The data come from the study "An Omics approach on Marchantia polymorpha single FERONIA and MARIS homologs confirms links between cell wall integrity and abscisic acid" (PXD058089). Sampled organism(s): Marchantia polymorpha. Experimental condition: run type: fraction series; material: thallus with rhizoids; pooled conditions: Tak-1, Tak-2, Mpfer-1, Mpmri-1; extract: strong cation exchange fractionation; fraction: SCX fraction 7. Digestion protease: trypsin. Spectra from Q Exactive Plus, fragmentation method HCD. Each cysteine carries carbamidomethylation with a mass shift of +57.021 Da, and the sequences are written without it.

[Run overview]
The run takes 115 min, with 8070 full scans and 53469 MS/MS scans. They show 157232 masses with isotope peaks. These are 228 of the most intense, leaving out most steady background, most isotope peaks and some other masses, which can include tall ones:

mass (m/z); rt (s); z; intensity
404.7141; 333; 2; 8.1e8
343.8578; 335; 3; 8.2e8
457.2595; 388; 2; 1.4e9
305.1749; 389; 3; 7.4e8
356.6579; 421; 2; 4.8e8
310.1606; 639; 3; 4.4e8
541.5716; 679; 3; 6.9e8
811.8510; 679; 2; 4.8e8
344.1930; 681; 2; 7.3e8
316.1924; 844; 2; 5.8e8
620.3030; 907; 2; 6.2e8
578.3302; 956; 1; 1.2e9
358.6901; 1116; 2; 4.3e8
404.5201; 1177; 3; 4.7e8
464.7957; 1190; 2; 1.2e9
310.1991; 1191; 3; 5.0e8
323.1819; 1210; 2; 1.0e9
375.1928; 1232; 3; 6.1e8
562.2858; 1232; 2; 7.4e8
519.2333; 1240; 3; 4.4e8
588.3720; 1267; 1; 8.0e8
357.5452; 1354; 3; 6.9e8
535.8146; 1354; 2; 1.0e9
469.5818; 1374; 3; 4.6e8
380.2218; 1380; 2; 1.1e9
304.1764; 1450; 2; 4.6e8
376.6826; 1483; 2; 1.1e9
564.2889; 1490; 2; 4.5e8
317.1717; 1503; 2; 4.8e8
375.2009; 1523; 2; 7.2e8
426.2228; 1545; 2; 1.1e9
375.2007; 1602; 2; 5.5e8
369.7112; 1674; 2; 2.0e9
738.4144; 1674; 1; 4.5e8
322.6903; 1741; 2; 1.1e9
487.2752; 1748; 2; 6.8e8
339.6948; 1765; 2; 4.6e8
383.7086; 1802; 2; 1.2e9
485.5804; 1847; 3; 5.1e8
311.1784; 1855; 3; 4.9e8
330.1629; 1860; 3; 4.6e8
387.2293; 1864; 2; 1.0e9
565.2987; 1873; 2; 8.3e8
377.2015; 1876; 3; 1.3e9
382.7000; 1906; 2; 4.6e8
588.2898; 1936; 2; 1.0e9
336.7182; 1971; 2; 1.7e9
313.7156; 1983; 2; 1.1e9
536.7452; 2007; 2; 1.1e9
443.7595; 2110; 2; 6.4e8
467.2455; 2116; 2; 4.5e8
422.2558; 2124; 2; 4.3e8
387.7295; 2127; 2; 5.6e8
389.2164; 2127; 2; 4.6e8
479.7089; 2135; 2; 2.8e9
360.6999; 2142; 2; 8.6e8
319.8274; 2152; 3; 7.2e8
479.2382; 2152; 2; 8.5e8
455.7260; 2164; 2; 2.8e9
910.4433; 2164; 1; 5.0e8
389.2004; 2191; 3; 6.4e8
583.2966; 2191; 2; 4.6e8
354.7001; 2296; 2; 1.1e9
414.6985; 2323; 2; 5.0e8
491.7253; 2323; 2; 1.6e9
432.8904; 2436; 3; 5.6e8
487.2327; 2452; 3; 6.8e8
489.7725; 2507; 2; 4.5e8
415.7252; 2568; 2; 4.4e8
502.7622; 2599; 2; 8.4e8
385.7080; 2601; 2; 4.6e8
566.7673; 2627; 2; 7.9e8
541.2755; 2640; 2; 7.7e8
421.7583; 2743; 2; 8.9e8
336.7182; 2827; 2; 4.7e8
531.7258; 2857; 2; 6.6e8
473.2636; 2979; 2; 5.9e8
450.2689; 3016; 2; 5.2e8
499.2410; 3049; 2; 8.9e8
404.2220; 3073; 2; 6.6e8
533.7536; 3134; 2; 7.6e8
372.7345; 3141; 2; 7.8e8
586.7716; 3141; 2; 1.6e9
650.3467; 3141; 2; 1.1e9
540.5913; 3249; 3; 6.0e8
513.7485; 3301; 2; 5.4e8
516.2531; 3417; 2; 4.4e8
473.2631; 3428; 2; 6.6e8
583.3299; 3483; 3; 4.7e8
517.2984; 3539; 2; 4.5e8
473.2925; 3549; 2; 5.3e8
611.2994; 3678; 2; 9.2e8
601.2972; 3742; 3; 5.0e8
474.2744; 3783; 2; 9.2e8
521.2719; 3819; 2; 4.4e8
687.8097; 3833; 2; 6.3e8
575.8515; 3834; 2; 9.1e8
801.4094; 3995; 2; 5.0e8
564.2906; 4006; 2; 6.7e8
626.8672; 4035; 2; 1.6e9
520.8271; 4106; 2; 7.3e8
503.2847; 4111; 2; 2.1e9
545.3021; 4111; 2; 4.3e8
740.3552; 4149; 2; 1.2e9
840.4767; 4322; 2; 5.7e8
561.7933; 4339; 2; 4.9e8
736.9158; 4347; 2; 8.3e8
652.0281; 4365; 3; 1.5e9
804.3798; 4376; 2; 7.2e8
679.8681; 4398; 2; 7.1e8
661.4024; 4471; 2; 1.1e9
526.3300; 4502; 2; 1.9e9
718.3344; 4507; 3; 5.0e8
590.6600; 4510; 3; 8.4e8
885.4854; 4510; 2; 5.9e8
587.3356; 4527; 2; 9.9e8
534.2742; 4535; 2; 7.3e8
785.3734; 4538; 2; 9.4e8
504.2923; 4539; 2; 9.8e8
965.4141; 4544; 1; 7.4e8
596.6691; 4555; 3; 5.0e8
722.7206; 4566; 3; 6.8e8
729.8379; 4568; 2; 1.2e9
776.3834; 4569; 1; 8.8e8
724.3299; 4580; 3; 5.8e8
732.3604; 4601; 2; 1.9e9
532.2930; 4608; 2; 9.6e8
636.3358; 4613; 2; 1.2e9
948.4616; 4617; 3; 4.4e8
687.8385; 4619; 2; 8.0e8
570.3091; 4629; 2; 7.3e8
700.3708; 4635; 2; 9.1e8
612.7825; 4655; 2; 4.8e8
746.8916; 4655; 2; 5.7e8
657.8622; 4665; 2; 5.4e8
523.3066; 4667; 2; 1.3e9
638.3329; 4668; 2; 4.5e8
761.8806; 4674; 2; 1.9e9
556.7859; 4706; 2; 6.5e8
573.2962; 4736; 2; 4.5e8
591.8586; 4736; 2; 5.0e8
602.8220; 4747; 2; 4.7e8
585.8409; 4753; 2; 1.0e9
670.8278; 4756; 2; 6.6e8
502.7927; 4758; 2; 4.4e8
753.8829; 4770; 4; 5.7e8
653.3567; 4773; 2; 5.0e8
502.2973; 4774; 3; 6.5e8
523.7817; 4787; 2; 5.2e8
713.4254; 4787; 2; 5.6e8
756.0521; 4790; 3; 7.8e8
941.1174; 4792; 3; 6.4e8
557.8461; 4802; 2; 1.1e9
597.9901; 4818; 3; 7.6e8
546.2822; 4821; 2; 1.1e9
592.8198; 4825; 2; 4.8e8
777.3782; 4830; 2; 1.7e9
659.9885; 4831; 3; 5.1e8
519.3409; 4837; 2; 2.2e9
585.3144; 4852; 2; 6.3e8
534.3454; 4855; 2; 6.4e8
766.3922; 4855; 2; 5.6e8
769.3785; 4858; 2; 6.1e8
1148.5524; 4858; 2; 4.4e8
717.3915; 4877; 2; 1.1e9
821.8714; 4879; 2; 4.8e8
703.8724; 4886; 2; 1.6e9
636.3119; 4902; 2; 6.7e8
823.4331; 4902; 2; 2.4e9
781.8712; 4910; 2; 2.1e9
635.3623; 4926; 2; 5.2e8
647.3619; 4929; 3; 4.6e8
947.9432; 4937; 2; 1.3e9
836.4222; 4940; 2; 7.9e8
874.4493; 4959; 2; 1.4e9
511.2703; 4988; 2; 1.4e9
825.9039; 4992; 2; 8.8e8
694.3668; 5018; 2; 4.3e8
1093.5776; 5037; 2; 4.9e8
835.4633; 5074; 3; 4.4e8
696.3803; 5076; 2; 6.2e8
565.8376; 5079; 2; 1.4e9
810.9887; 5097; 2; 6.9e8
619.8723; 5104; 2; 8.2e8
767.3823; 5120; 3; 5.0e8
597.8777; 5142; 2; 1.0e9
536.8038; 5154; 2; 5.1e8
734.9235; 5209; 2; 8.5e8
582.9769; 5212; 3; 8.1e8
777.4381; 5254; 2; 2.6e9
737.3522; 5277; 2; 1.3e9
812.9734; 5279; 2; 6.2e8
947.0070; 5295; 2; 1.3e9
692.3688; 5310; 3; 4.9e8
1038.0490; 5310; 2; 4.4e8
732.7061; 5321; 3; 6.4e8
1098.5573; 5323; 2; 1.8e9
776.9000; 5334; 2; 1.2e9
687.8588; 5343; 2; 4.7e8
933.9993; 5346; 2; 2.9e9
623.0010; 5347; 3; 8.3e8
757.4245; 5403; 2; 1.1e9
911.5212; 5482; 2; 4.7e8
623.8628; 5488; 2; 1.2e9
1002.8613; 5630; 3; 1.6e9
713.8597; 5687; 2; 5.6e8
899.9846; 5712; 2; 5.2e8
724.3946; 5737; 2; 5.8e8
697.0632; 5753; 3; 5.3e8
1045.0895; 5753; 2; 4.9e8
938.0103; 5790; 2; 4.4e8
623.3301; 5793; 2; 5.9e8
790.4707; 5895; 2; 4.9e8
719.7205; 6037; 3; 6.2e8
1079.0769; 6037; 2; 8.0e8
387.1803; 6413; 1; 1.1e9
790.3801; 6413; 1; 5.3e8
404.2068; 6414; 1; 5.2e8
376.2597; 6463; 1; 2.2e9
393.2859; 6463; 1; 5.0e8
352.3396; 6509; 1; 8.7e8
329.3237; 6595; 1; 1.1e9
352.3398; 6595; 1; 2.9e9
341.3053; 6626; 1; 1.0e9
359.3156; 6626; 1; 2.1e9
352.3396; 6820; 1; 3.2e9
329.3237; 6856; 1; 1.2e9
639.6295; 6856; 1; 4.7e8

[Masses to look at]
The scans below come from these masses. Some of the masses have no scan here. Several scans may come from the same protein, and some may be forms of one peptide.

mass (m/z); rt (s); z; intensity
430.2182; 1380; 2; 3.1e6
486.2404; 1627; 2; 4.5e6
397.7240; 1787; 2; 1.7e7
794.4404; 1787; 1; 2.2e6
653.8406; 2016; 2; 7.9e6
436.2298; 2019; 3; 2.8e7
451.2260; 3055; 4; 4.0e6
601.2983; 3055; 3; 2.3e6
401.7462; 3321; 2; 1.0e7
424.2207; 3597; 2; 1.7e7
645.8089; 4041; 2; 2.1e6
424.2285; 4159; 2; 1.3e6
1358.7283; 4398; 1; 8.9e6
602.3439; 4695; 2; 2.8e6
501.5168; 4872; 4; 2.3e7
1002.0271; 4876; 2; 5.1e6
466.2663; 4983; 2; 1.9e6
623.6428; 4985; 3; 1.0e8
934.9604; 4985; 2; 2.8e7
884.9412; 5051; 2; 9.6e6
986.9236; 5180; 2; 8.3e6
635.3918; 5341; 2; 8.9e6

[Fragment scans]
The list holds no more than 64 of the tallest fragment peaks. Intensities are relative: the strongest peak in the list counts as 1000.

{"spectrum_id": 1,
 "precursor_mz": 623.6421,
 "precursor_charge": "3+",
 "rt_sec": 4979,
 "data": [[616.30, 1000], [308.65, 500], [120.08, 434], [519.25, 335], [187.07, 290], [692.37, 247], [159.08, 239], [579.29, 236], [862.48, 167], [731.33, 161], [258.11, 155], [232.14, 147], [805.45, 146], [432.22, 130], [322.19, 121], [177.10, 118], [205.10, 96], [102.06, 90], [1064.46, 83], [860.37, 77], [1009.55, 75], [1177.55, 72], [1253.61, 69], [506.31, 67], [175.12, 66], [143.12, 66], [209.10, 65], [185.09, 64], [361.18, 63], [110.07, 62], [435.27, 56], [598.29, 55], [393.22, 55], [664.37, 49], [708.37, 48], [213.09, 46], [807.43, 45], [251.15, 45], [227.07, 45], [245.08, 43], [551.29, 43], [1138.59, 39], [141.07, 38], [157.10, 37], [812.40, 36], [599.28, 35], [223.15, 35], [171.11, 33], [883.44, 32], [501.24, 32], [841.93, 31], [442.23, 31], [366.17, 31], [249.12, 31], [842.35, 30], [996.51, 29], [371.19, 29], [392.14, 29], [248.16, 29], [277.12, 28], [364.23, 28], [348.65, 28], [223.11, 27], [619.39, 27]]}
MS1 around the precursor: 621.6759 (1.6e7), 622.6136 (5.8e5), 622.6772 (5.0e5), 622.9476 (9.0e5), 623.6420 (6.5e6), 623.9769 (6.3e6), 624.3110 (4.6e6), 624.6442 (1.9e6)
Suggested sequence: DAALAHIIGFEDPSAEGR (high)
From: NAD-dependent epimerase/dehydratase domain-containing protein (AXG93_2772s1030, A0A176WGH7)
Peak identities: 102.06 is imm. E | 110.07 is imm. H | 120.08 is imm. F | 143.12 is int IG-CO | 157.10 is int PS-CO | 159.08 is a2 | 171.11 is int IG | 175.12 is y1 | 177.10 is int GF-CO | 185.09 is int PS | 187.07 is b2 | 205.10 is int GF | 209.10 is int AH | 213.09 is int DP | 223.15 is int HI-CO | 227.07 is int ED-H2O | 232.14 is y2 | 245.08 is int ED | 249.12 is int FE-CO | 251.15 is int HI | 258.11 is b3 | 277.12 is int FE | 308.65 is y6^2 | 322.19 is int LAH | 361.18 is y3 | 364.23 is int HII | 366.17 is y7^2 | 371.19 is b4 | 392.14 is int FED | 393.22 is int ALAH | 432.22 is y4 | 435.27 is int LAHI | 442.23 is b5 | 501.24 is y5-H2O | 519.25 is y5 | 551.29 is a6 | 579.29 is b6 | 598.29 is y6-H2O | 599.28 is y6-NH3 | 616.30 is y6 | 664.37 is a7 | 692.37 is b7 | 731.33 is y7 | 805.45 is b8 | 841.93 is y16^2 | 860.37 is y8 | 862.48 is b9 | 1009.55 is b10 | 1064.46 is y10 | 1138.59 is b11 | 1177.55 is y11 | 1253.61 is b12

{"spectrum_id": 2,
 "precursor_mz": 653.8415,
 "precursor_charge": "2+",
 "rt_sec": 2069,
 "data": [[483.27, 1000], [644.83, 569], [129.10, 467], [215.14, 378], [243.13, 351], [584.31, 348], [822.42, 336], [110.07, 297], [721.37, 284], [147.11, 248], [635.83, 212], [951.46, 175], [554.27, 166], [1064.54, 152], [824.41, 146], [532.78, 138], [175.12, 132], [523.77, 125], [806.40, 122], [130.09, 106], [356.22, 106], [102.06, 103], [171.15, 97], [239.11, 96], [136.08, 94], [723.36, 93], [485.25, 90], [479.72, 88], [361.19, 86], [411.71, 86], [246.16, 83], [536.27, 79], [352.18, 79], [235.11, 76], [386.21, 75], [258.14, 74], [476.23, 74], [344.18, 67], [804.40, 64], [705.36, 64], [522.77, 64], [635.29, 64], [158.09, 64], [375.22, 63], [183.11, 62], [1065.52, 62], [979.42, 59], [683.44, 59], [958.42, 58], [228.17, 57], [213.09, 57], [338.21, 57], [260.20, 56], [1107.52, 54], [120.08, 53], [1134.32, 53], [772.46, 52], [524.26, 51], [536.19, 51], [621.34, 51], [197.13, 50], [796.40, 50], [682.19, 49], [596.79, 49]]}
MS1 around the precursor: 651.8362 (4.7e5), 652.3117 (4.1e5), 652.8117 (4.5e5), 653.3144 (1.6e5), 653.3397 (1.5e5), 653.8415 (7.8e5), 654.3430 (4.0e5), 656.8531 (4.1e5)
Suggested sequence: EILETHTPPGGR (high)
From: Photosystem I P700 chlorophyll a apoprotein A2 (psaB, P06408)
Peak identities: 102.06 is a1 | 110.07 is imm. H | 158.09 is y1-NH3 | 175.12 is y1 | 215.14 is a2 | 239.11 is int TH | 243.13 is b2 | 338.21 is b3-H2O | 344.18 is int LET | 352.18 is y7-H2O^2 | 356.22 is b3 | 361.19 is y7^2 | 386.21 is y4 | 411.71 is y8^2 | 476.23 is y9^2 | 483.27 is y5 | 485.25 is b4 | 523.77 is y10-H2O^2 | 524.26 is y10-NH3^2 | 532.78 is y10^2 | 584.31 is y6 | 644.83 is p-H2O^2 | 705.36 is b6-H2O | 721.37 is y7 | 723.36 is b6 | 804.40 is y8-H2O | 806.40 is b7-H2O | 822.42 is y8 | 824.41 is b7 | 951.46 is y9 | 1064.54 is y10

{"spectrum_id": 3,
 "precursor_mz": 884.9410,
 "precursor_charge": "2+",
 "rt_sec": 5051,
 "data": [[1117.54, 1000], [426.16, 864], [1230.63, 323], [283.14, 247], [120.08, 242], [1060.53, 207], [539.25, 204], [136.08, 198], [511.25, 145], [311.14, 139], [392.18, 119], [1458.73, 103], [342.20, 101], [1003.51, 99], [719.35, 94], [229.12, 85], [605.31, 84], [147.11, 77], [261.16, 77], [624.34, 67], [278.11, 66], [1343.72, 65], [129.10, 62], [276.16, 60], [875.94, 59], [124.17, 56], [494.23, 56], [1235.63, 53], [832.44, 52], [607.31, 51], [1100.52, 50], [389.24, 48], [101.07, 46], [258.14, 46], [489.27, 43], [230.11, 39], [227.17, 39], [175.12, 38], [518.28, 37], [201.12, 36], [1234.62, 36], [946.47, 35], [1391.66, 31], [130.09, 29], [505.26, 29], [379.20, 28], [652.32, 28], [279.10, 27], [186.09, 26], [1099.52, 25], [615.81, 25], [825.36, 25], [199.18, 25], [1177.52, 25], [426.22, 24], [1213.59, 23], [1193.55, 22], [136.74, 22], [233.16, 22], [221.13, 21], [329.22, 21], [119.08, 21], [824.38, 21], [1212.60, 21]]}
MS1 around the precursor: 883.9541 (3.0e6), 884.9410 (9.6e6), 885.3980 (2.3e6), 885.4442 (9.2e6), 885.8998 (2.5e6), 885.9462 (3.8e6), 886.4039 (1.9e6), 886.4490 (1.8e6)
Suggested sequence: FYDLLGGGNLNSEIEK (high)
From: Glycolipid transfer protein domain-containing protein (AXG93_2958s1110, A0A176VIX2)
Peak identities: 120.08 is imm. F | 129.10 is y1-H2O | 130.09 is y1-NH3 | 136.08 is imm. Y | 147.11 is y1 | 199.18 is int LL-CO | 201.12 is int DL-CO | 227.17 is int LL | 229.12 is int DL | 258.14 is y2-H2O | 276.16 is y2 | 279.10 is int YD | 283.14 is a2 | 311.14 is b2 | 342.20 is int DLL | 389.24 is y3 | 392.18 is int YDL | 426.16 is b3 | 505.26 is int YDLL | 511.25 is a4 | 518.28 is y4 | 539.25 is b4 | 605.31 is y5 | 607.31 is y12-NH3^2 | 615.81 is y12^2 | 624.34 is a5 | 652.32 is b5 | 719.35 is y6 | 832.44 is y7 | 875.94 is p-H2O^2 | 946.47 is y8 | 1003.51 is y9 | 1060.53 is y10 | 1099.52 is y11-H2O | 1100.52 is y11-NH3 | 1117.54 is y11 | 1212.60 is y12-H2O | 1213.59 is y12-NH3 | 1230.63 is y12 | 1343.72 is y13 | 1458.73 is y14

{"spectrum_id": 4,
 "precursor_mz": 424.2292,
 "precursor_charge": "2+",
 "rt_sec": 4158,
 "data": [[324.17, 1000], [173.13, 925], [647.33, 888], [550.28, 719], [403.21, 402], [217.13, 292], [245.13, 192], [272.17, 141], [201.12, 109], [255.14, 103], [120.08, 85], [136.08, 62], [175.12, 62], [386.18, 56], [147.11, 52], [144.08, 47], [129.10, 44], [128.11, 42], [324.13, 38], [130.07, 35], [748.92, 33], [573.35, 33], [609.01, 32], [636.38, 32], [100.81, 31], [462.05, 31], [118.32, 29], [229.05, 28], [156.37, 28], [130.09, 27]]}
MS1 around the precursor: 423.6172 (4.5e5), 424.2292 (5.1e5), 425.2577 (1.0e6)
Suggested sequence: SIPFMPR (high)
From: Peptide-methionine (R)-S-oxide reductase (Mp_7g06110, A0AAF6BWN3)
Peak identities: 120.08 is imm. F | 173.13 is a2 | 175.12 is y1 | 201.12 is b2 | 217.13 is int PF-CO | 245.13 is int PF | 255.14 is y2-NH3 | 272.17 is y2 | 324.17 is y5^2 | 386.18 is y3-NH3 | 403.21 is y3 | 550.28 is y4 | 647.33 is y5

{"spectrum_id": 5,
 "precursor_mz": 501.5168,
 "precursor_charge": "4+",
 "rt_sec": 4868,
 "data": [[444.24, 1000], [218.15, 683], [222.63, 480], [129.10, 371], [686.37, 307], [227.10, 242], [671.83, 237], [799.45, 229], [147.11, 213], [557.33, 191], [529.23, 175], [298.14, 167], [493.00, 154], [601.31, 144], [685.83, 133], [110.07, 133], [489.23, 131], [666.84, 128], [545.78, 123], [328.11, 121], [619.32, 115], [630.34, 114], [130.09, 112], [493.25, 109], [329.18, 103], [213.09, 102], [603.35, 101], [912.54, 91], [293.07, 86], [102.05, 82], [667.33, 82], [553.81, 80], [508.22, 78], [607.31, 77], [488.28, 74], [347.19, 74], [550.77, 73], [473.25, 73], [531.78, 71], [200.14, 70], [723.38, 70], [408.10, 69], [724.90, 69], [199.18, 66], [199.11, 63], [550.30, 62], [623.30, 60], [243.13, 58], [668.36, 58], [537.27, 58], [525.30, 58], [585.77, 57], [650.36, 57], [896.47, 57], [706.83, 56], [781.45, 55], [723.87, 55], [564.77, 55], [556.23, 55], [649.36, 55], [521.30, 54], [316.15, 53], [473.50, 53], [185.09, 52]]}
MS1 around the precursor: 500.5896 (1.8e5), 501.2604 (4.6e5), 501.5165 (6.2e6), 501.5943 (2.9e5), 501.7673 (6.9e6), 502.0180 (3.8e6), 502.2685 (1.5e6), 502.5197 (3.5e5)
Suggested sequence: NPDDLDKVGHLLELPEAK (high)
From: NAD-dependent epimerase/dehydratase domain-containing protein (AXG93_2772s1030, A0A176WGH7)
Peak identities: 102.05 is imm. E | 110.07 is imm. H | 129.10 is y1-H2O | 130.09 is y1-NH3 | 147.11 is y1 | 185.09 is int PD-CO | 199.11 is int PE-CO | 200.14 is y2-H2O | 213.09 is int PD | 218.15 is y2 | 222.63 is y4^2 | 227.10 is int PE | 243.13 is int LE | 298.14 is int PEA | 328.11 is int PDD | 329.18 is y3-H2O | 347.19 is y3 | 444.24 is y4 | 521.30 is y14^3 | 525.30 is y9^2 | 553.81 is y10^2 | 557.33 is y5 | 603.35 is y11^2 | 630.34 is y17^3 | 668.36 is y6-H2O | 686.37 is y6 | 724.90 is y13^2 | 781.45 is y14^2 | 799.45 is y7 | 896.47 is y16^2 | 912.54 is y8

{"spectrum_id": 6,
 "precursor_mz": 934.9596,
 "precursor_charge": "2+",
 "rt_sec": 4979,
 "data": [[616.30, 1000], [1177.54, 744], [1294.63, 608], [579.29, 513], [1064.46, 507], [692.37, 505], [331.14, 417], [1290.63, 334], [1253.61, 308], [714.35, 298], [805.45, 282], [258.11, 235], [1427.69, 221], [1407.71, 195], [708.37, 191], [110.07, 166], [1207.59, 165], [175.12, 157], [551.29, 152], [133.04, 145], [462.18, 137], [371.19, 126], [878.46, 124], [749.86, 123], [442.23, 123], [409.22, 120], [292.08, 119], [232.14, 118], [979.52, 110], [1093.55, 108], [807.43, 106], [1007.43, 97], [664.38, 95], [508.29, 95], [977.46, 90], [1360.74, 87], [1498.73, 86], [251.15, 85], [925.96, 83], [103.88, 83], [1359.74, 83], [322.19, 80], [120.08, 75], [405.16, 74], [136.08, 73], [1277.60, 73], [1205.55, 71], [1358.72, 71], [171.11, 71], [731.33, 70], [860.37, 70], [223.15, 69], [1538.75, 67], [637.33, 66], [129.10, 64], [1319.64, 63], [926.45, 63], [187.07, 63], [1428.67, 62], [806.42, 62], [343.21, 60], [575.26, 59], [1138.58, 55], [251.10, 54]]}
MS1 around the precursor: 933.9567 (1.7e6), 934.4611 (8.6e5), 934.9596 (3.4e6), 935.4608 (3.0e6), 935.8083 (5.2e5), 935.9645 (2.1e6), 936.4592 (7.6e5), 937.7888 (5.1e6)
The same neutral mass as scan 1, in a different charge state and at about the same time. Recurring here: scan 1's b12, y1, y2, y6, y7, y8, y10 and y11.
Suggested sequence: DAALAHIIGFEDPSAEGR (high)
From: NAD-dependent epimerase/dehydratase domain-containing protein (AXG93_2772s1030, A0A176WGH7)
Peak identities: 110.07 is imm. H | 120.08 is imm. F | 175.12 is y1 | 187.07 is b2 | 223.15 is int HI-CO | 232.14 is y2 | 251.15 is int HI | 258.11 is b3 | 322.19 is int LAH | 371.19 is b4 | 442.23 is b5 | 551.29 is a6 | 579.29 is b6 | 616.30 is y6 | 664.38 is a7 | 692.37 is b7 | 714.35 is y13^2 | 731.33 is y7 | 749.86 is y14^2 | 805.45 is b8 | 860.37 is y8 | 925.96 is p-H2O^2 | 926.45 is p-NH3^2 | 1007.43 is y9 | 1064.46 is y10 | 1138.58 is b11 | 1177.54 is y11 | 1253.61 is b12 | 1290.63 is y12 | 1427.69 is y13 | 1498.73 is y14
Further peaks fit a co-eluting peptide: AVCMISNNTAVAEVFSR, 2+, precursor 934.96. Ions: 171.11 is b2 | 331.14 is b3 | 409.22 is y3 | 462.18 is b4 | 508.29 is y4 | 575.26 is b5 | 637.33 is y5 | 708.37 is y6 | 807.43 is y7 | 878.46 is y8 | 979.52 is y9 | 1093.55 is y10 | 1294.63 is y12 | 1407.71 is y13 | 1538.75 is y14

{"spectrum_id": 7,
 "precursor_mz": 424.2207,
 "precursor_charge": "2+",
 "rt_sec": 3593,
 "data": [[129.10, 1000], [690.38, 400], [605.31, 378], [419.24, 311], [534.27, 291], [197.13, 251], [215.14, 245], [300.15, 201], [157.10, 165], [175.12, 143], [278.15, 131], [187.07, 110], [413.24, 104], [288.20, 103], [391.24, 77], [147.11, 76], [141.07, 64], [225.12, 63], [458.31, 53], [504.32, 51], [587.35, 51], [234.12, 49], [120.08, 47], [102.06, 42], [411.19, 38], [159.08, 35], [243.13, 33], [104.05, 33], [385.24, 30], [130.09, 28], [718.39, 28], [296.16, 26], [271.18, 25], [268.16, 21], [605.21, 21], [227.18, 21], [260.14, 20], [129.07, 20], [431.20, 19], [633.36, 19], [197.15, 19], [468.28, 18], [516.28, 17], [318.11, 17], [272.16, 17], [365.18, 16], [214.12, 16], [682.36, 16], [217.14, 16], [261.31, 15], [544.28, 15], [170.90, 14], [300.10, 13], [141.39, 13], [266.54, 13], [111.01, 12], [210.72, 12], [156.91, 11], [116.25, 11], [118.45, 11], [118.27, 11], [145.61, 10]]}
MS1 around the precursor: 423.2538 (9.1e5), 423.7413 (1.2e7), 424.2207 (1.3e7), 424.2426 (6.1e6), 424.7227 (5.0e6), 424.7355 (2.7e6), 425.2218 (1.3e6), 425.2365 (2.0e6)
Suggested sequence: ELADMLR (medium) or ELADMIR (very low)
Mass alone cannot separate the I and L versions.
From: NAD-dependent epimerase/dehydratase domain-containing protein (AXG93_2772s1030, A0A176WGH7)
Peak identities, taking the likeliest candidate: 102.06 is a1 | 104.05 is imm. M | 175.12 is y1 | 215.14 is a2 | 225.12 is b2-H2O | 243.13 is b2 | 271.18 is y2-NH3 | 288.20 is y2 | 296.16 is b3-H2O | 300.15 is int LAD | 318.11 is int ADM | 411.19 is b4-H2O | 419.24 is y3 | 431.20 is int LADM | 534.27 is y4 | 605.31 is y5 | 718.39 is y6
Further peaks fit a co-eluting peptide: GVGELLMK, 2+, precursor 423.74. Ions: 147.11 is y1 | 157.10 is b2 | 214.12 is b3 | 278.15 is y2 | 391.24 is y3 | 504.32 is y4 | 633.36 is y5 | 690.38 is y6

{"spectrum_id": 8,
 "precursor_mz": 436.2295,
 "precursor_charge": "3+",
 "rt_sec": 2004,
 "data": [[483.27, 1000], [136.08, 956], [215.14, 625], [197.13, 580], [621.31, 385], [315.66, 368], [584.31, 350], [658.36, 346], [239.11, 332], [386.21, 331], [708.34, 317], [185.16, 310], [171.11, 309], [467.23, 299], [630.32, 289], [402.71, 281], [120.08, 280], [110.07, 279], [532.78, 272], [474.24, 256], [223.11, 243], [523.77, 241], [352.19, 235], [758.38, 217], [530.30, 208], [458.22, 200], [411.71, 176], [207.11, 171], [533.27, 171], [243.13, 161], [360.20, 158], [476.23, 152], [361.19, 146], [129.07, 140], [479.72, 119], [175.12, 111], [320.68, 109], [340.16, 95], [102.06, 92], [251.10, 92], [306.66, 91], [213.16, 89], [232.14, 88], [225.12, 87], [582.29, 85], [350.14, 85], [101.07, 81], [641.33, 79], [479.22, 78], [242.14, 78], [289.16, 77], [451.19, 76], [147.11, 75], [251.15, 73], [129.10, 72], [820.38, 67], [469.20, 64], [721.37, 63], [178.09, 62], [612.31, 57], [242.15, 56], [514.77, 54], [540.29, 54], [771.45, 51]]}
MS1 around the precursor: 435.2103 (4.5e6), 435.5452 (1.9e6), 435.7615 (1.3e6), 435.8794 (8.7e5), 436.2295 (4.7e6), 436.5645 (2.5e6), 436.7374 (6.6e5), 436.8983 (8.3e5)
Same neutral mass as scan 2, in a different charge state. Shared peaks include that scan's y4, y5, y6, y7, y7^2, y8^2, y9^2 and y10^2.
Suggested sequence: EILETHTPPGGR (high)
From: Photosystem I P700 chlorophyll a apoprotein A2 (psaB, P06408)
Peak identities: 102.06 is a1 | 110.07 is imm. H | 175.12 is y1 | 215.14 is a2 | 225.12 is b2-H2O | 232.14 is y2 | 242.14 is y5^2 | 243.13 is b2 | 289.16 is y3 | 340.16 is int THT | 352.19 is y7-H2O^2 | 361.19 is y7^2 | 386.21 is y4 | 402.71 is y8-H2O^2 | 411.71 is y8^2 | 467.23 is y9-H2O^2 | 469.20 is int ETHT | 476.23 is y9^2 | 483.27 is y5 | 523.77 is y10-H2O^2 | 532.78 is y10^2 | 584.31 is y6 | 721.37 is y7

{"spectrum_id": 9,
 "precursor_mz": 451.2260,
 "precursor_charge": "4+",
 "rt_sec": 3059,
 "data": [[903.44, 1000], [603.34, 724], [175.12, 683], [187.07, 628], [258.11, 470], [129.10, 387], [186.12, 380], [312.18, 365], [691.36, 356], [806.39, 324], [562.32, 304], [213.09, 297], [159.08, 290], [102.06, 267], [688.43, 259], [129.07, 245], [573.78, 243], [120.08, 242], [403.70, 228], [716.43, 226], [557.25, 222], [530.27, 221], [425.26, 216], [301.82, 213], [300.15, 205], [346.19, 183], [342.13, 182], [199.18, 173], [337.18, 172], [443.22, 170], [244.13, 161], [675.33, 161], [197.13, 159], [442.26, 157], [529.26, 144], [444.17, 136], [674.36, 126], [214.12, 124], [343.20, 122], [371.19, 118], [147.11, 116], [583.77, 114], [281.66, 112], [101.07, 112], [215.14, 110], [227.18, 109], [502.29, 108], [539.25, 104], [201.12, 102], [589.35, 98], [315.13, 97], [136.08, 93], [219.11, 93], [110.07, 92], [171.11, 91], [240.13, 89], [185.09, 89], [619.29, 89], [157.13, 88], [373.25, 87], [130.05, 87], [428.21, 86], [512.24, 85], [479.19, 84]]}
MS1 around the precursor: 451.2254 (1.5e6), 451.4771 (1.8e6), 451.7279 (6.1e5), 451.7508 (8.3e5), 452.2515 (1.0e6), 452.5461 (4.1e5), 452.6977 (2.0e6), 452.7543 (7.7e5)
Suggested sequence: AGEIGEVSGVPDEHLHR (high)
From: NADH dehydrogenase [ubiquinone] iron-sulfur protein 4, mitochondrial (AXG93_1865s1230, A0A176WIV5)
Peak identities: 101.07 is a2 | 102.06 is imm. E | 110.07 is imm. H | 129.07 is b2 | 159.08 is int GE-CO | 171.11 is int IG | 175.12 is y1 | 185.09 is int PD-CO | 187.07 is int GE | 197.13 is int VP | 213.09 is int PD | 244.13 is int VSG | 258.11 is b3 | 281.66 is y4^2 | 300.15 is int GEI | 301.82 is y7^3 | 312.18 is y2 | 337.18 is y5-H2O^2 | 342.13 is int PDE | 343.20 is a4 | 346.19 is y5^2 | 371.19 is b4 | 403.70 is y6^2 | 425.26 is y3 | 428.21 is b5 | 443.22 is y7-H2O^2 | 479.19 is int PDEH | 529.26 is a6 | 530.27 is y9^2 | 539.25 is b6-H2O | 557.25 is b6 | 562.32 is y4 | 573.78 is y10^2 | 691.36 is y5 | 806.39 is y6 | 903.44 is y7

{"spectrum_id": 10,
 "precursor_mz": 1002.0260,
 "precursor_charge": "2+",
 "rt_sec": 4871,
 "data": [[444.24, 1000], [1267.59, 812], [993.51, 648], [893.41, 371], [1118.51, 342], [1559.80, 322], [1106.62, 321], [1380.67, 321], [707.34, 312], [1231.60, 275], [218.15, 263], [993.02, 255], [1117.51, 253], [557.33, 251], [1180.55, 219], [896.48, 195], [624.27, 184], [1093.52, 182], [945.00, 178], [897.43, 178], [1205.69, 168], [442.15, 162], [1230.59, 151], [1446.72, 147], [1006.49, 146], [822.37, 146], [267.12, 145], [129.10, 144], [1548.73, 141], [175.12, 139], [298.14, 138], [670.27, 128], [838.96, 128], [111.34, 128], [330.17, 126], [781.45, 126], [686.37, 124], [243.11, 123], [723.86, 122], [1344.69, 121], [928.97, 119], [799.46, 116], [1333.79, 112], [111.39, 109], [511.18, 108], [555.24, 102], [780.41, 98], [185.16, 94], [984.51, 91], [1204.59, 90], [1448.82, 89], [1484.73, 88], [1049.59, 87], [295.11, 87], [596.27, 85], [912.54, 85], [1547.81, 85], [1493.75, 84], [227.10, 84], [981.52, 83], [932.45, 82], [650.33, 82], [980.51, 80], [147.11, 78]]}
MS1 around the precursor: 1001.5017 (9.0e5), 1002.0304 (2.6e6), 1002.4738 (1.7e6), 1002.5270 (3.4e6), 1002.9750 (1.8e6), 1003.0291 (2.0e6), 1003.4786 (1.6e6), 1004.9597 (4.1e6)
Same neutral mass as scan 5, in a different charge state and at about the same time. Shared peaks include that scan's y2, y4, y5, y6, y7, y8, y14^2 and y16^2.
Suggested sequence: NPDDLDKVGHLLELPEAK (high)
From: NAD-dependent epimerase/dehydratase domain-containing protein (AXG93_2772s1030, A0A176WGH7)
Peak identities: 129.10 is y1-H2O | 147.11 is y1 | 218.15 is y2 | 227.10 is int PE | 298.14 is int PEA | 330.17 is y3-NH3 | 442.15 is b4 | 444.24 is y4 | 555.24 is b5 | 557.33 is y5 | 670.27 is b6 | 686.37 is y6 | 723.86 is b13^2 | 780.41 is b14^2 | 781.45 is y14^2 | 799.46 is y7 | 838.96 is y15^2 | 896.48 is y16^2 | 897.43 is b8 | 912.54 is y8 | 928.97 is b17^2 | 945.00 is y17^2 | 993.02 is p-H2O^2 | 993.51 is p-NH3^2 | 1049.59 is y9 | 1106.62 is y10 | 1204.59 is b11 | 1205.69 is y11 | 1333.79 is y12 | 1446.72 is b13 | 1448.82 is y13 | 1559.80 is b14

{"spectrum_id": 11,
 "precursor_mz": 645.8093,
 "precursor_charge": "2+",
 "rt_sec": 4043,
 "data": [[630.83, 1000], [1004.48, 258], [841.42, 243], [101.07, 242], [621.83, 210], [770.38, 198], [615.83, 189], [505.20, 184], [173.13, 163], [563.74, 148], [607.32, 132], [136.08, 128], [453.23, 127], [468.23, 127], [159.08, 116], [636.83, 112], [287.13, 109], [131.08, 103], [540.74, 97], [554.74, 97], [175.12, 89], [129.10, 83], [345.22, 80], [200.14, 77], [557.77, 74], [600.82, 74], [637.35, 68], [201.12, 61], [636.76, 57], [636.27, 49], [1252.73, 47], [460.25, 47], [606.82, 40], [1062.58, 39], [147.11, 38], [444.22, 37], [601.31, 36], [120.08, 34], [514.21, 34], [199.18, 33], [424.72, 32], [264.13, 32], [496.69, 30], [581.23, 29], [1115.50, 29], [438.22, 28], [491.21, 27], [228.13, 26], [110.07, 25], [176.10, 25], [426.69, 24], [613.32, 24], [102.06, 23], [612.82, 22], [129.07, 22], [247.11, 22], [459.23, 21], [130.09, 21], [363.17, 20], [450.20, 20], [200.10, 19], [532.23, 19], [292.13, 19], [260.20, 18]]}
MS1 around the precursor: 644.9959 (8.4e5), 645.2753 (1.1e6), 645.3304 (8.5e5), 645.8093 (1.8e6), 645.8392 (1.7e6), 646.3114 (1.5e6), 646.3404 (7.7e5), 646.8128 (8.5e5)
Suggested sequence: SAQYAYFDAVR (high)
From: Uncharacterized protein (AXG93_3911s1710, A0A176W366)
Peak identities: 101.07 is imm. Q | 120.08 is imm. F | 131.08 is a2 | 136.08 is imm. Y | 159.08 is b2 | 175.12 is y1 | 287.13 is b3 | 345.22 is y3 | 363.17 is int AQY | 450.20 is b4 | 460.25 is y4 | 557.77 is y9-H2O^2 | 607.32 is y5 | 770.38 is y6 | 841.42 is y7 | 1004.48 is y8 | 1115.50 is y9-NH3

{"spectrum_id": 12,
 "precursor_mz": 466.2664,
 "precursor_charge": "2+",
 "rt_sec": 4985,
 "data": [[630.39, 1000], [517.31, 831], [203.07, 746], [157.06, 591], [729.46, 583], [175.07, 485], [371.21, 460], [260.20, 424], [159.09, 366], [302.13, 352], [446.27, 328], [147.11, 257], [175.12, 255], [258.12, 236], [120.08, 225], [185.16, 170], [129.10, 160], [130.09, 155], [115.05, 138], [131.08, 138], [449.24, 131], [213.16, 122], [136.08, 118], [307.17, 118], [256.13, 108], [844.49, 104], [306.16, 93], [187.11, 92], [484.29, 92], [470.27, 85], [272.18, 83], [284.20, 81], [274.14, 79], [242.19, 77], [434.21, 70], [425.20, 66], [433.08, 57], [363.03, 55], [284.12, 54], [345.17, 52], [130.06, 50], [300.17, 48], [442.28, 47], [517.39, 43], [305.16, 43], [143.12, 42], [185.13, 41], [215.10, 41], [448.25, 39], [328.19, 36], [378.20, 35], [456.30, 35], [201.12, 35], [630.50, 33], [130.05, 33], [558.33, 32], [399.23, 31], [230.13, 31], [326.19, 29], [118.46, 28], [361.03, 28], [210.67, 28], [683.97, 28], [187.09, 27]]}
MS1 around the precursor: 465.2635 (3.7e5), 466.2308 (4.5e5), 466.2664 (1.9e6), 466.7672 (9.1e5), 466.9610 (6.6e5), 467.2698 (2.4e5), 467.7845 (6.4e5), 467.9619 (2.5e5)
Suggested sequence: SDVLAWLK (high)
From: Homeobox domain-containing protein (Mp_1g01010, A0AAF6AK58)
Peak identities: 129.10 is y1-H2O | 130.09 is y1-NH3 | 147.11 is y1 | 159.09 is imm. W | 175.07 is a2 | 185.13 is int LA | 185.16 is int VL-CO | 187.11 is int DV-CO | 203.07 is b2 | 213.16 is int VL | 215.10 is int DV | 230.13 is int AW-CO | 242.19 is y2-H2O | 258.12 is int AW | 260.20 is y2 | 274.14 is a3 | 284.12 is b3-H2O | 284.20 is int VLA | 302.13 is b3 | 328.19 is int DVL | 371.21 is int LAW | 446.27 is y3 | 470.27 is int VLAW | 484.29 is int LAWL | 517.31 is y4 | 630.39 is y5 | 729.46 is y6 | 844.49 is y7

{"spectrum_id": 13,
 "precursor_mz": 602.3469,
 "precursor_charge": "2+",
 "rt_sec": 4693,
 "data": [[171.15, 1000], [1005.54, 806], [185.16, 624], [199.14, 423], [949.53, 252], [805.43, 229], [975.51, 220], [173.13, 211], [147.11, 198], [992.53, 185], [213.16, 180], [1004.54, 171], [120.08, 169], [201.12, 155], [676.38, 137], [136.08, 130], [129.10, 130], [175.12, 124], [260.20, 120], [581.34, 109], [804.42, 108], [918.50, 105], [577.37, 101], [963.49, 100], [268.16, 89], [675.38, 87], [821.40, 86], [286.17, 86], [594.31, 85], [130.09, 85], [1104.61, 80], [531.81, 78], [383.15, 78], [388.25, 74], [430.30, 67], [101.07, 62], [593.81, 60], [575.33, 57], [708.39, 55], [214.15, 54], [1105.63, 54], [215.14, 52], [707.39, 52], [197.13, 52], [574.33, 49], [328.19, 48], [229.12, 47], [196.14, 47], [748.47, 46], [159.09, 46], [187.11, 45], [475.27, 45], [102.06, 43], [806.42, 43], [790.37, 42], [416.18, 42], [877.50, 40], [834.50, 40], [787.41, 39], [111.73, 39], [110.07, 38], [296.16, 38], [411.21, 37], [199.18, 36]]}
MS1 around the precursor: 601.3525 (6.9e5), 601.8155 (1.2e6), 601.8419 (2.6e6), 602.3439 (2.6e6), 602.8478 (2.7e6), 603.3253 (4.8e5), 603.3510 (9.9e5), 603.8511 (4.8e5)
Suggested sequence: VVSLETWQLK selected as M+1 (high)
From: Homeobox domain-containing protein (Mp_1g01010, A0AAF6AK58)
Peak identities: 101.07 is imm. Q | 102.06 is imm. E | 129.10 is y1-H2O | 130.09 is y1-NH3 | 147.11 is y1 | 159.09 is imm. W | 171.15 is a2 | 199.14 is b2 | 260.20 is y2 | 268.16 is b3-H2O | 286.17 is b3 | 388.25 is y3 | 574.33 is y4 | 575.33 is y4+i | 675.38 is y5 | 676.38 is y5+i | 804.42 is y6 | 805.43 is y6+i | 1004.54 is y8 | 1005.54 is y8+i

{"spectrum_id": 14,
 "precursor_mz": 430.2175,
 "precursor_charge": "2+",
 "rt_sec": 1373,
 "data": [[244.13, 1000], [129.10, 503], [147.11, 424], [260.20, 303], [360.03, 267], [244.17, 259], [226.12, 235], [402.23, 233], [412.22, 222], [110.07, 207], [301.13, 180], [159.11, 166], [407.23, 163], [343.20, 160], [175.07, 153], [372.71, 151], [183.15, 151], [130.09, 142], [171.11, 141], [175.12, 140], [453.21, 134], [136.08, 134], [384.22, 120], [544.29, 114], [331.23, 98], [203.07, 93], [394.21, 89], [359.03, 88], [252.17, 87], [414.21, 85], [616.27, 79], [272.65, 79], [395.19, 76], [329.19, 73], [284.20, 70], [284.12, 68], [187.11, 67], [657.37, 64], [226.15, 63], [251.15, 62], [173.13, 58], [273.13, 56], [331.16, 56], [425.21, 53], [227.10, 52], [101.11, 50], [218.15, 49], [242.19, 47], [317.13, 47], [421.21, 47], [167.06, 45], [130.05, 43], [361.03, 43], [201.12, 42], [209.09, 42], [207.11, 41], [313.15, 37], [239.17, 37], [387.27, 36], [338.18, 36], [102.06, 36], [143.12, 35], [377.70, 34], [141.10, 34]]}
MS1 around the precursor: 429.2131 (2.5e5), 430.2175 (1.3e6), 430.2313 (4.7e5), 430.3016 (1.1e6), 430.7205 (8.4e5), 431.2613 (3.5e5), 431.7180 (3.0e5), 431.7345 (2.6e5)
Suggested sequence: DSLHYPK (high)
From: Uncharacterized protein (AXG93_2931s1130, A0A176VWZ8)
Peak identities: 101.11 is imm. K | 110.07 is imm. H | 129.10 is y1-H2O | 130.09 is y1-NH3 | 136.08 is imm. Y | 147.11 is y1 | 175.07 is a2 | 203.07 is b2 | 226.15 is y2-H2O | 244.17 is y2 | 272.65 is y4^2 | 329.19 is y5^2 | 338.18 is int SLH | 372.71 is y6^2 | 407.23 is y3 | 414.21 is int LHY | 421.21 is p-H2O^2 | 425.21 is a4 | 453.21 is b4 | 544.29 is y4 | 616.27 is b5 | 657.37 is y5

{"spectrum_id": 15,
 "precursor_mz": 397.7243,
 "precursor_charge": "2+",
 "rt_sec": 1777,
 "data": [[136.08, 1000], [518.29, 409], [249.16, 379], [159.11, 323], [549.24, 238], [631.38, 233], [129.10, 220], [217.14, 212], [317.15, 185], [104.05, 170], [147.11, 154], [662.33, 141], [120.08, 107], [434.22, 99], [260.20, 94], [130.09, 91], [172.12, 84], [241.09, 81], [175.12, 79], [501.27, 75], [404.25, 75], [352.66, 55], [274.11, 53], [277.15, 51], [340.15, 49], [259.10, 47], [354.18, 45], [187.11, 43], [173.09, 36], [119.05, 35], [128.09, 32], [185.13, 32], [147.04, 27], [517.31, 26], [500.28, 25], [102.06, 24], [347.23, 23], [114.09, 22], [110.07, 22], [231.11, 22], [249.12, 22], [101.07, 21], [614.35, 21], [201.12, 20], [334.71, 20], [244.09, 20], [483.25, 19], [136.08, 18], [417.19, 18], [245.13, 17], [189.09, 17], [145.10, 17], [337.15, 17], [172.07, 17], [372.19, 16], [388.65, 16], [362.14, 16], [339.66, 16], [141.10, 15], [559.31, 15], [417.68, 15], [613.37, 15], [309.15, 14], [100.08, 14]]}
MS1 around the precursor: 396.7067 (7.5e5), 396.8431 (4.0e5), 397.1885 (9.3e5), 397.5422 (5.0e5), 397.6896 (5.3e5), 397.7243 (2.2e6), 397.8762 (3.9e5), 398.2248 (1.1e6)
Suggested sequence: YLNGSLK (high)
From: NAD-dependent epimerase/dehydratase domain-containing protein (AXG93_2772s1030, A0A176WGH7)
Peak identities: 129.10 is y1-H2O | 130.09 is y1-NH3 | 136.08 is imm. Y | 147.11 is y1 | 172.07 is int NG | 201.12 is int SL | 241.09 is int NGS-H2O | 249.16 is a2 | 259.10 is int NGS | 260.20 is y2 | 277.15 is b2 | 347.23 is y3 | 372.19 is int LNGS | 404.25 is y4 | 500.28 is y5-H2O | 501.27 is y5-NH3 | 518.29 is y5 | 613.37 is y6-H2O | 614.35 is y6-NH3 | 631.38 is y6

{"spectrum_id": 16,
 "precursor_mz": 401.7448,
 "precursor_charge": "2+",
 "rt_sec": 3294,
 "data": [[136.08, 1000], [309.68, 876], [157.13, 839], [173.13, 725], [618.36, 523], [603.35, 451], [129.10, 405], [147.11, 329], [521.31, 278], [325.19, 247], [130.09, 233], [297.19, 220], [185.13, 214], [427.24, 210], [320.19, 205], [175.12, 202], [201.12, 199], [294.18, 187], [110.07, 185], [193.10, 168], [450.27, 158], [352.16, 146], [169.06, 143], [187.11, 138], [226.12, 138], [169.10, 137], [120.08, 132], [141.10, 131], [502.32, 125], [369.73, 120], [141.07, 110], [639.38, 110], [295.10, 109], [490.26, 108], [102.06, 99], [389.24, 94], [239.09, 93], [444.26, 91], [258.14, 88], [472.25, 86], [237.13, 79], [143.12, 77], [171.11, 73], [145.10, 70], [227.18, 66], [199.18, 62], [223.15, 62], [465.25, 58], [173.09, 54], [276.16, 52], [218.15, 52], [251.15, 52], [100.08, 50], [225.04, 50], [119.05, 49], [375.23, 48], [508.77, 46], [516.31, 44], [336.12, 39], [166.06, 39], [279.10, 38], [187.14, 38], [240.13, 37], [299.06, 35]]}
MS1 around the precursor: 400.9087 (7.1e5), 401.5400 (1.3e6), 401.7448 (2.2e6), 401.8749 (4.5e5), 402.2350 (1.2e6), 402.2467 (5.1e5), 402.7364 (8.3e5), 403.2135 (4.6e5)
Suggested sequence: ALPAGVFK (high)
From: Uncharacterized protein (AXG93_2556s1030, A0A176VEL4)
Peak identities: 120.08 is imm. F | 129.10 is y1-H2O | 130.09 is y1-NH3 | 147.11 is y1 | 157.13 is a2 | 185.13 is b2 | 226.12 is int PAG | 294.18 is y2 | 309.68 is y6^2 | 325.19 is int PAGV | 450.27 is y4 | 472.25 is int PAGVF | 521.31 is y5 | 618.36 is y6

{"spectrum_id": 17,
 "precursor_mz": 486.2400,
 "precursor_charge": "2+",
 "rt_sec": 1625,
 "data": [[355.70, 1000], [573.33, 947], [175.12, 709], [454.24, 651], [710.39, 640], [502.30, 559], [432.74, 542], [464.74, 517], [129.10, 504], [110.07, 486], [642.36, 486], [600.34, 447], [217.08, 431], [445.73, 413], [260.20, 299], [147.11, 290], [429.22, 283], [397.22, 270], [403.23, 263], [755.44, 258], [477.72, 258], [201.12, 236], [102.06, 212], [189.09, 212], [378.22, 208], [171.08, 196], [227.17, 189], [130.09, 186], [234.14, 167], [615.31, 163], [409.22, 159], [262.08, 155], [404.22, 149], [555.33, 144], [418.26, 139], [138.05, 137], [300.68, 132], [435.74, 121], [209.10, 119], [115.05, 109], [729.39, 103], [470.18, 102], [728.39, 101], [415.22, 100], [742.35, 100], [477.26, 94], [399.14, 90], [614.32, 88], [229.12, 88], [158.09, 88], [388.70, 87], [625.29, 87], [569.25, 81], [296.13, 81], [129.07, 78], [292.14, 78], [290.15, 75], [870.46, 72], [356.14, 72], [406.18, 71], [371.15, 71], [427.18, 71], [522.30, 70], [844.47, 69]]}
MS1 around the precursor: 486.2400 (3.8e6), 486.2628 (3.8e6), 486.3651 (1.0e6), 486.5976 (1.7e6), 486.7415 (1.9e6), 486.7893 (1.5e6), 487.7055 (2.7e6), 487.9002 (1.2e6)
Suggested sequence: unidentified
Some peaks fit a peptide that may have been co-isolated: KAAQSEIEPVQTR, 3+, precursor 486.26. Ions: 175.12 is y1 | 404.22 is y3 | 600.34 is y5 | 615.31 is b6 | 728.39 is b7 | 729.39 is y6

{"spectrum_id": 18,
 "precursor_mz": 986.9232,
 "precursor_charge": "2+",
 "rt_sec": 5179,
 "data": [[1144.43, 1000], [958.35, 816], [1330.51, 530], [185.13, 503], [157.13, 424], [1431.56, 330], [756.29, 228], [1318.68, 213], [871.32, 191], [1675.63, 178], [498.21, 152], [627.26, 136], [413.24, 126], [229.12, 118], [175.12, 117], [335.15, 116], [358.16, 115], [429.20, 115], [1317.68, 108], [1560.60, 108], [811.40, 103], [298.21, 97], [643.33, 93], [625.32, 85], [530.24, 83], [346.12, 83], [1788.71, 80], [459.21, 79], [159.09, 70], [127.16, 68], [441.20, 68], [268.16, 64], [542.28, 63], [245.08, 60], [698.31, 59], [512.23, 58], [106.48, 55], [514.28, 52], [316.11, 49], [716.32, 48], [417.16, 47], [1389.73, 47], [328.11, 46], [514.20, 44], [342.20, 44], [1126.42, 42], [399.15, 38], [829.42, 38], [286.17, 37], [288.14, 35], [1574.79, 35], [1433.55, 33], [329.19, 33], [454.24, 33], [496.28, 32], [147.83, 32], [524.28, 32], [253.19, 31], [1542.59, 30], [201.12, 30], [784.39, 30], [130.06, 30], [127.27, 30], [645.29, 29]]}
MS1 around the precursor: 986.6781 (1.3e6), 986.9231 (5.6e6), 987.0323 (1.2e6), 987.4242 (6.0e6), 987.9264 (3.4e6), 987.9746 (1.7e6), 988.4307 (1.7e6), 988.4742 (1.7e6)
Suggested sequence: AILDETWWSDEEYCR (high)
From: NAD-dependent epimerase/dehydratase domain-containing protein (AXG93_2772s1030, A0A176WGH7)
Peak identities: 157.13 is a2 | 159.09 is imm. W | 175.12 is y1 | 185.13 is b2 | 201.12 is int LD-CO | 229.12 is int LD | 245.08 is int DE | 288.14 is int TW | 298.21 is b3 | 328.11 is int DET-H2O | 335.15 is y2 | 342.20 is int ILD | 346.12 is int DET | 358.16 is int LDE | 413.24 is b4 | 459.21 is int LDET | 498.21 is y3 | 524.28 is b5-H2O | 542.28 is b5 | 625.32 is b6-H2O | 627.26 is y4 | 643.33 is b6 | 756.29 is y5 | 811.40 is b7-H2O | 871.32 is y6 | 958.35 is y7 | 1126.42 is y8-H2O | 1144.43 is y8 | 1330.51 is y9 | 1431.56 is y10 | 1542.59 is y11-H2O | 1560.60 is y11 | 1675.63 is y12 | 1788.71 is y13

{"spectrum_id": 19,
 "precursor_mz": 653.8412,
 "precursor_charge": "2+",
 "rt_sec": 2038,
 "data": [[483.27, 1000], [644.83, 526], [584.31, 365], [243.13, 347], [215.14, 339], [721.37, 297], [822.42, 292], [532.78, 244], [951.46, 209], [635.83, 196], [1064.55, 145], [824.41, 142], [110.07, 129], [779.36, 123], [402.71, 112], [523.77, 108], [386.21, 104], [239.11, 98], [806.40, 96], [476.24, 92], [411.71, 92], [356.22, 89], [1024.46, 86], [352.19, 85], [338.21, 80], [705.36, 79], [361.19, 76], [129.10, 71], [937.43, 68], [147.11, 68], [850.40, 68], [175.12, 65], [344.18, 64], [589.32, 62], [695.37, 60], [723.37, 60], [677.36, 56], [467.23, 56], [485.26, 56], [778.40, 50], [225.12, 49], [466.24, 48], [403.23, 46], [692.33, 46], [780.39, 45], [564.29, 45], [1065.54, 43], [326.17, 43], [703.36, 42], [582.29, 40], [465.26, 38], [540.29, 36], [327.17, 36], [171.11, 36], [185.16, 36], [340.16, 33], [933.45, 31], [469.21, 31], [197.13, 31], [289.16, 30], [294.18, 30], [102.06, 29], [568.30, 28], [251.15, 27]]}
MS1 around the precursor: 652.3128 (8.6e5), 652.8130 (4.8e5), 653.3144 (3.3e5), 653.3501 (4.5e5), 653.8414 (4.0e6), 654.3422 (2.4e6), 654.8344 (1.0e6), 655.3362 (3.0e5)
The same precursor as scan 2. Shared peaks include that scan's y7, y7^2, y8, y8^2, y9, y9^2, y10 and y10^2.
Suggested sequence: EILETHTPPGGR (high)
From: Photosystem I P700 chlorophyll a apoprotein A2 (psaB, P06408)
Peak identities: 102.06 is a1 | 110.07 is imm. H | 175.12 is y1 | 215.14 is a2 | 225.12 is b2-H2O | 239.11 is int TH | 243.13 is b2 | 289.16 is y3 | 326.17 is int LET-H2O | 338.21 is b3-H2O | 340.16 is int THT | 344.18 is int LET | 352.19 is y7-H2O^2 | 356.22 is b3 | 361.19 is y7^2 | 386.21 is y4 | 402.71 is y8-H2O^2 | 411.71 is y8^2 | 466.24 is y5-NH3 | 467.23 is y9-H2O^2 | 469.21 is int ETHT | 476.24 is y9^2 | 483.27 is y5 | 485.26 is b4 | 523.77 is y10-H2O^2 | 532.78 is y10^2 | 568.30 is b5-H2O | 584.31 is y6 | 589.32 is y11^2 | 644.83 is p-H2O^2 | 695.37 is a6 | 703.36 is y7-H2O | 705.36 is b6-H2O | 721.37 is y7 | 723.37 is b6 | 806.40 is b7-H2O | 822.42 is y8 | 824.41 is b7 | 933.45 is y9-H2O | 951.46 is y9 | 1064.55 is y10

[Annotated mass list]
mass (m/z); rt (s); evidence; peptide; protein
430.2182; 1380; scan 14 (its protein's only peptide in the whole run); DSLHYPK; Uncharacterized protein (A0A176VWZ8) (rests on one peptide)
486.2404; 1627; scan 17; unlabelled; -
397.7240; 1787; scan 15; YLNGSLK; NAD-dependent epimerase/dehydratase domain-containing protein (A0A176WGH7)
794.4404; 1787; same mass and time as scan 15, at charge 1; YLNGSLK; NAD-dependent epimerase/dehydratase domain-containing protein (A0A176WGH7)
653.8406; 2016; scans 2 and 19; EILETHTPPGGR; psaB
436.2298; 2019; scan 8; EILETHTPPGGR; psaB
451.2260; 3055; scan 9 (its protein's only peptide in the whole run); AGEIGEVSGVPDEHLHR; NADH dehydrogenase [ubiquinone] iron-sulfur protein 4, mitochondrial (A0A176WIV5) (rests on one peptide)
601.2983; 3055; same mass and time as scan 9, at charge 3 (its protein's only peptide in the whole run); AGEIGEVSGVPDEHLHR; NADH dehydrogenase [ubiquinone] iron-sulfur protein 4, mitochondrial (A0A176WIV5) (rests on one peptide)
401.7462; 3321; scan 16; ALPAGVFK; Uncharacterized protein (A0A176VEL4)
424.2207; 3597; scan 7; ELADMLR (I or L uncertain); NAD-dependent epimerase/dehydratase domain-containing protein (A0A176WGH7)
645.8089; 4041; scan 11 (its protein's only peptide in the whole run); SAQYAYFDAVR; Uncharacterized protein (A0A176W366) (rests on one peptide)
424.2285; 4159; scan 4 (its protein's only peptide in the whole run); SIPFMPR; Peptide-methionine (R)-S-oxide reductase (A0AAF6BWN3) (rests on one peptide)
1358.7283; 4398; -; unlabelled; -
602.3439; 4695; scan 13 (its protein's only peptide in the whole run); VVSLETWQLK selected as M+1; Homeobox domain-containing protein (A0AAF6AK58) (rests on one peptide)
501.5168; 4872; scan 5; NPDDLDKVGHLLELPEAK; NAD-dependent epimerase/dehydratase domain-containing protein (A0A176WGH7)
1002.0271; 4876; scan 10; NPDDLDKVGHLLELPEAK; NAD-dependent epimerase/dehydratase domain-containing protein (A0A176WGH7)
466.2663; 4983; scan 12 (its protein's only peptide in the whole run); SDVLAWLK; Homeobox domain-containing protein (A0AAF6AK58) (rests on one peptide)
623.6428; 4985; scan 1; DAALAHIIGFEDPSAEGR; NAD-dependent epimerase/dehydratase domain-containing protein (A0A176WGH7)
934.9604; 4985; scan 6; DAALAHIIGFEDPSAEGR; NAD-dependent epimerase/dehydratase domain-containing protein (A0A176WGH7)
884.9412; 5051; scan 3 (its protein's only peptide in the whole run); FYDLLGGGNLNSEIEK; Glycolipid transfer protein domain-containing protein (A0A176VIX2) (rests on one peptide)
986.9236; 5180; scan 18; AILDETWWSDEEYCR; NAD-dependent epimerase/dehydratase domain-containing protein (A0A176WGH7)
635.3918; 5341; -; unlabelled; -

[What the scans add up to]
- Scans 1, 5, 6, 7, 10, 15 and 18: 5 peptides of NAD-dependent epimerase/dehydratase domain-containing protein (AXG93_2772s1030, A0A176WGH7). These scans cover residues 36-53, 143-157, 212-218, 232-249 and 261-267 of its 324 residues.
- Scans 12 and 13: 2 peptides of Homeobox domain-containing protein (Mp_1g01010, A0AAF6AK58). These scans cover residues 204-213 and 240-247 of its 370 residues.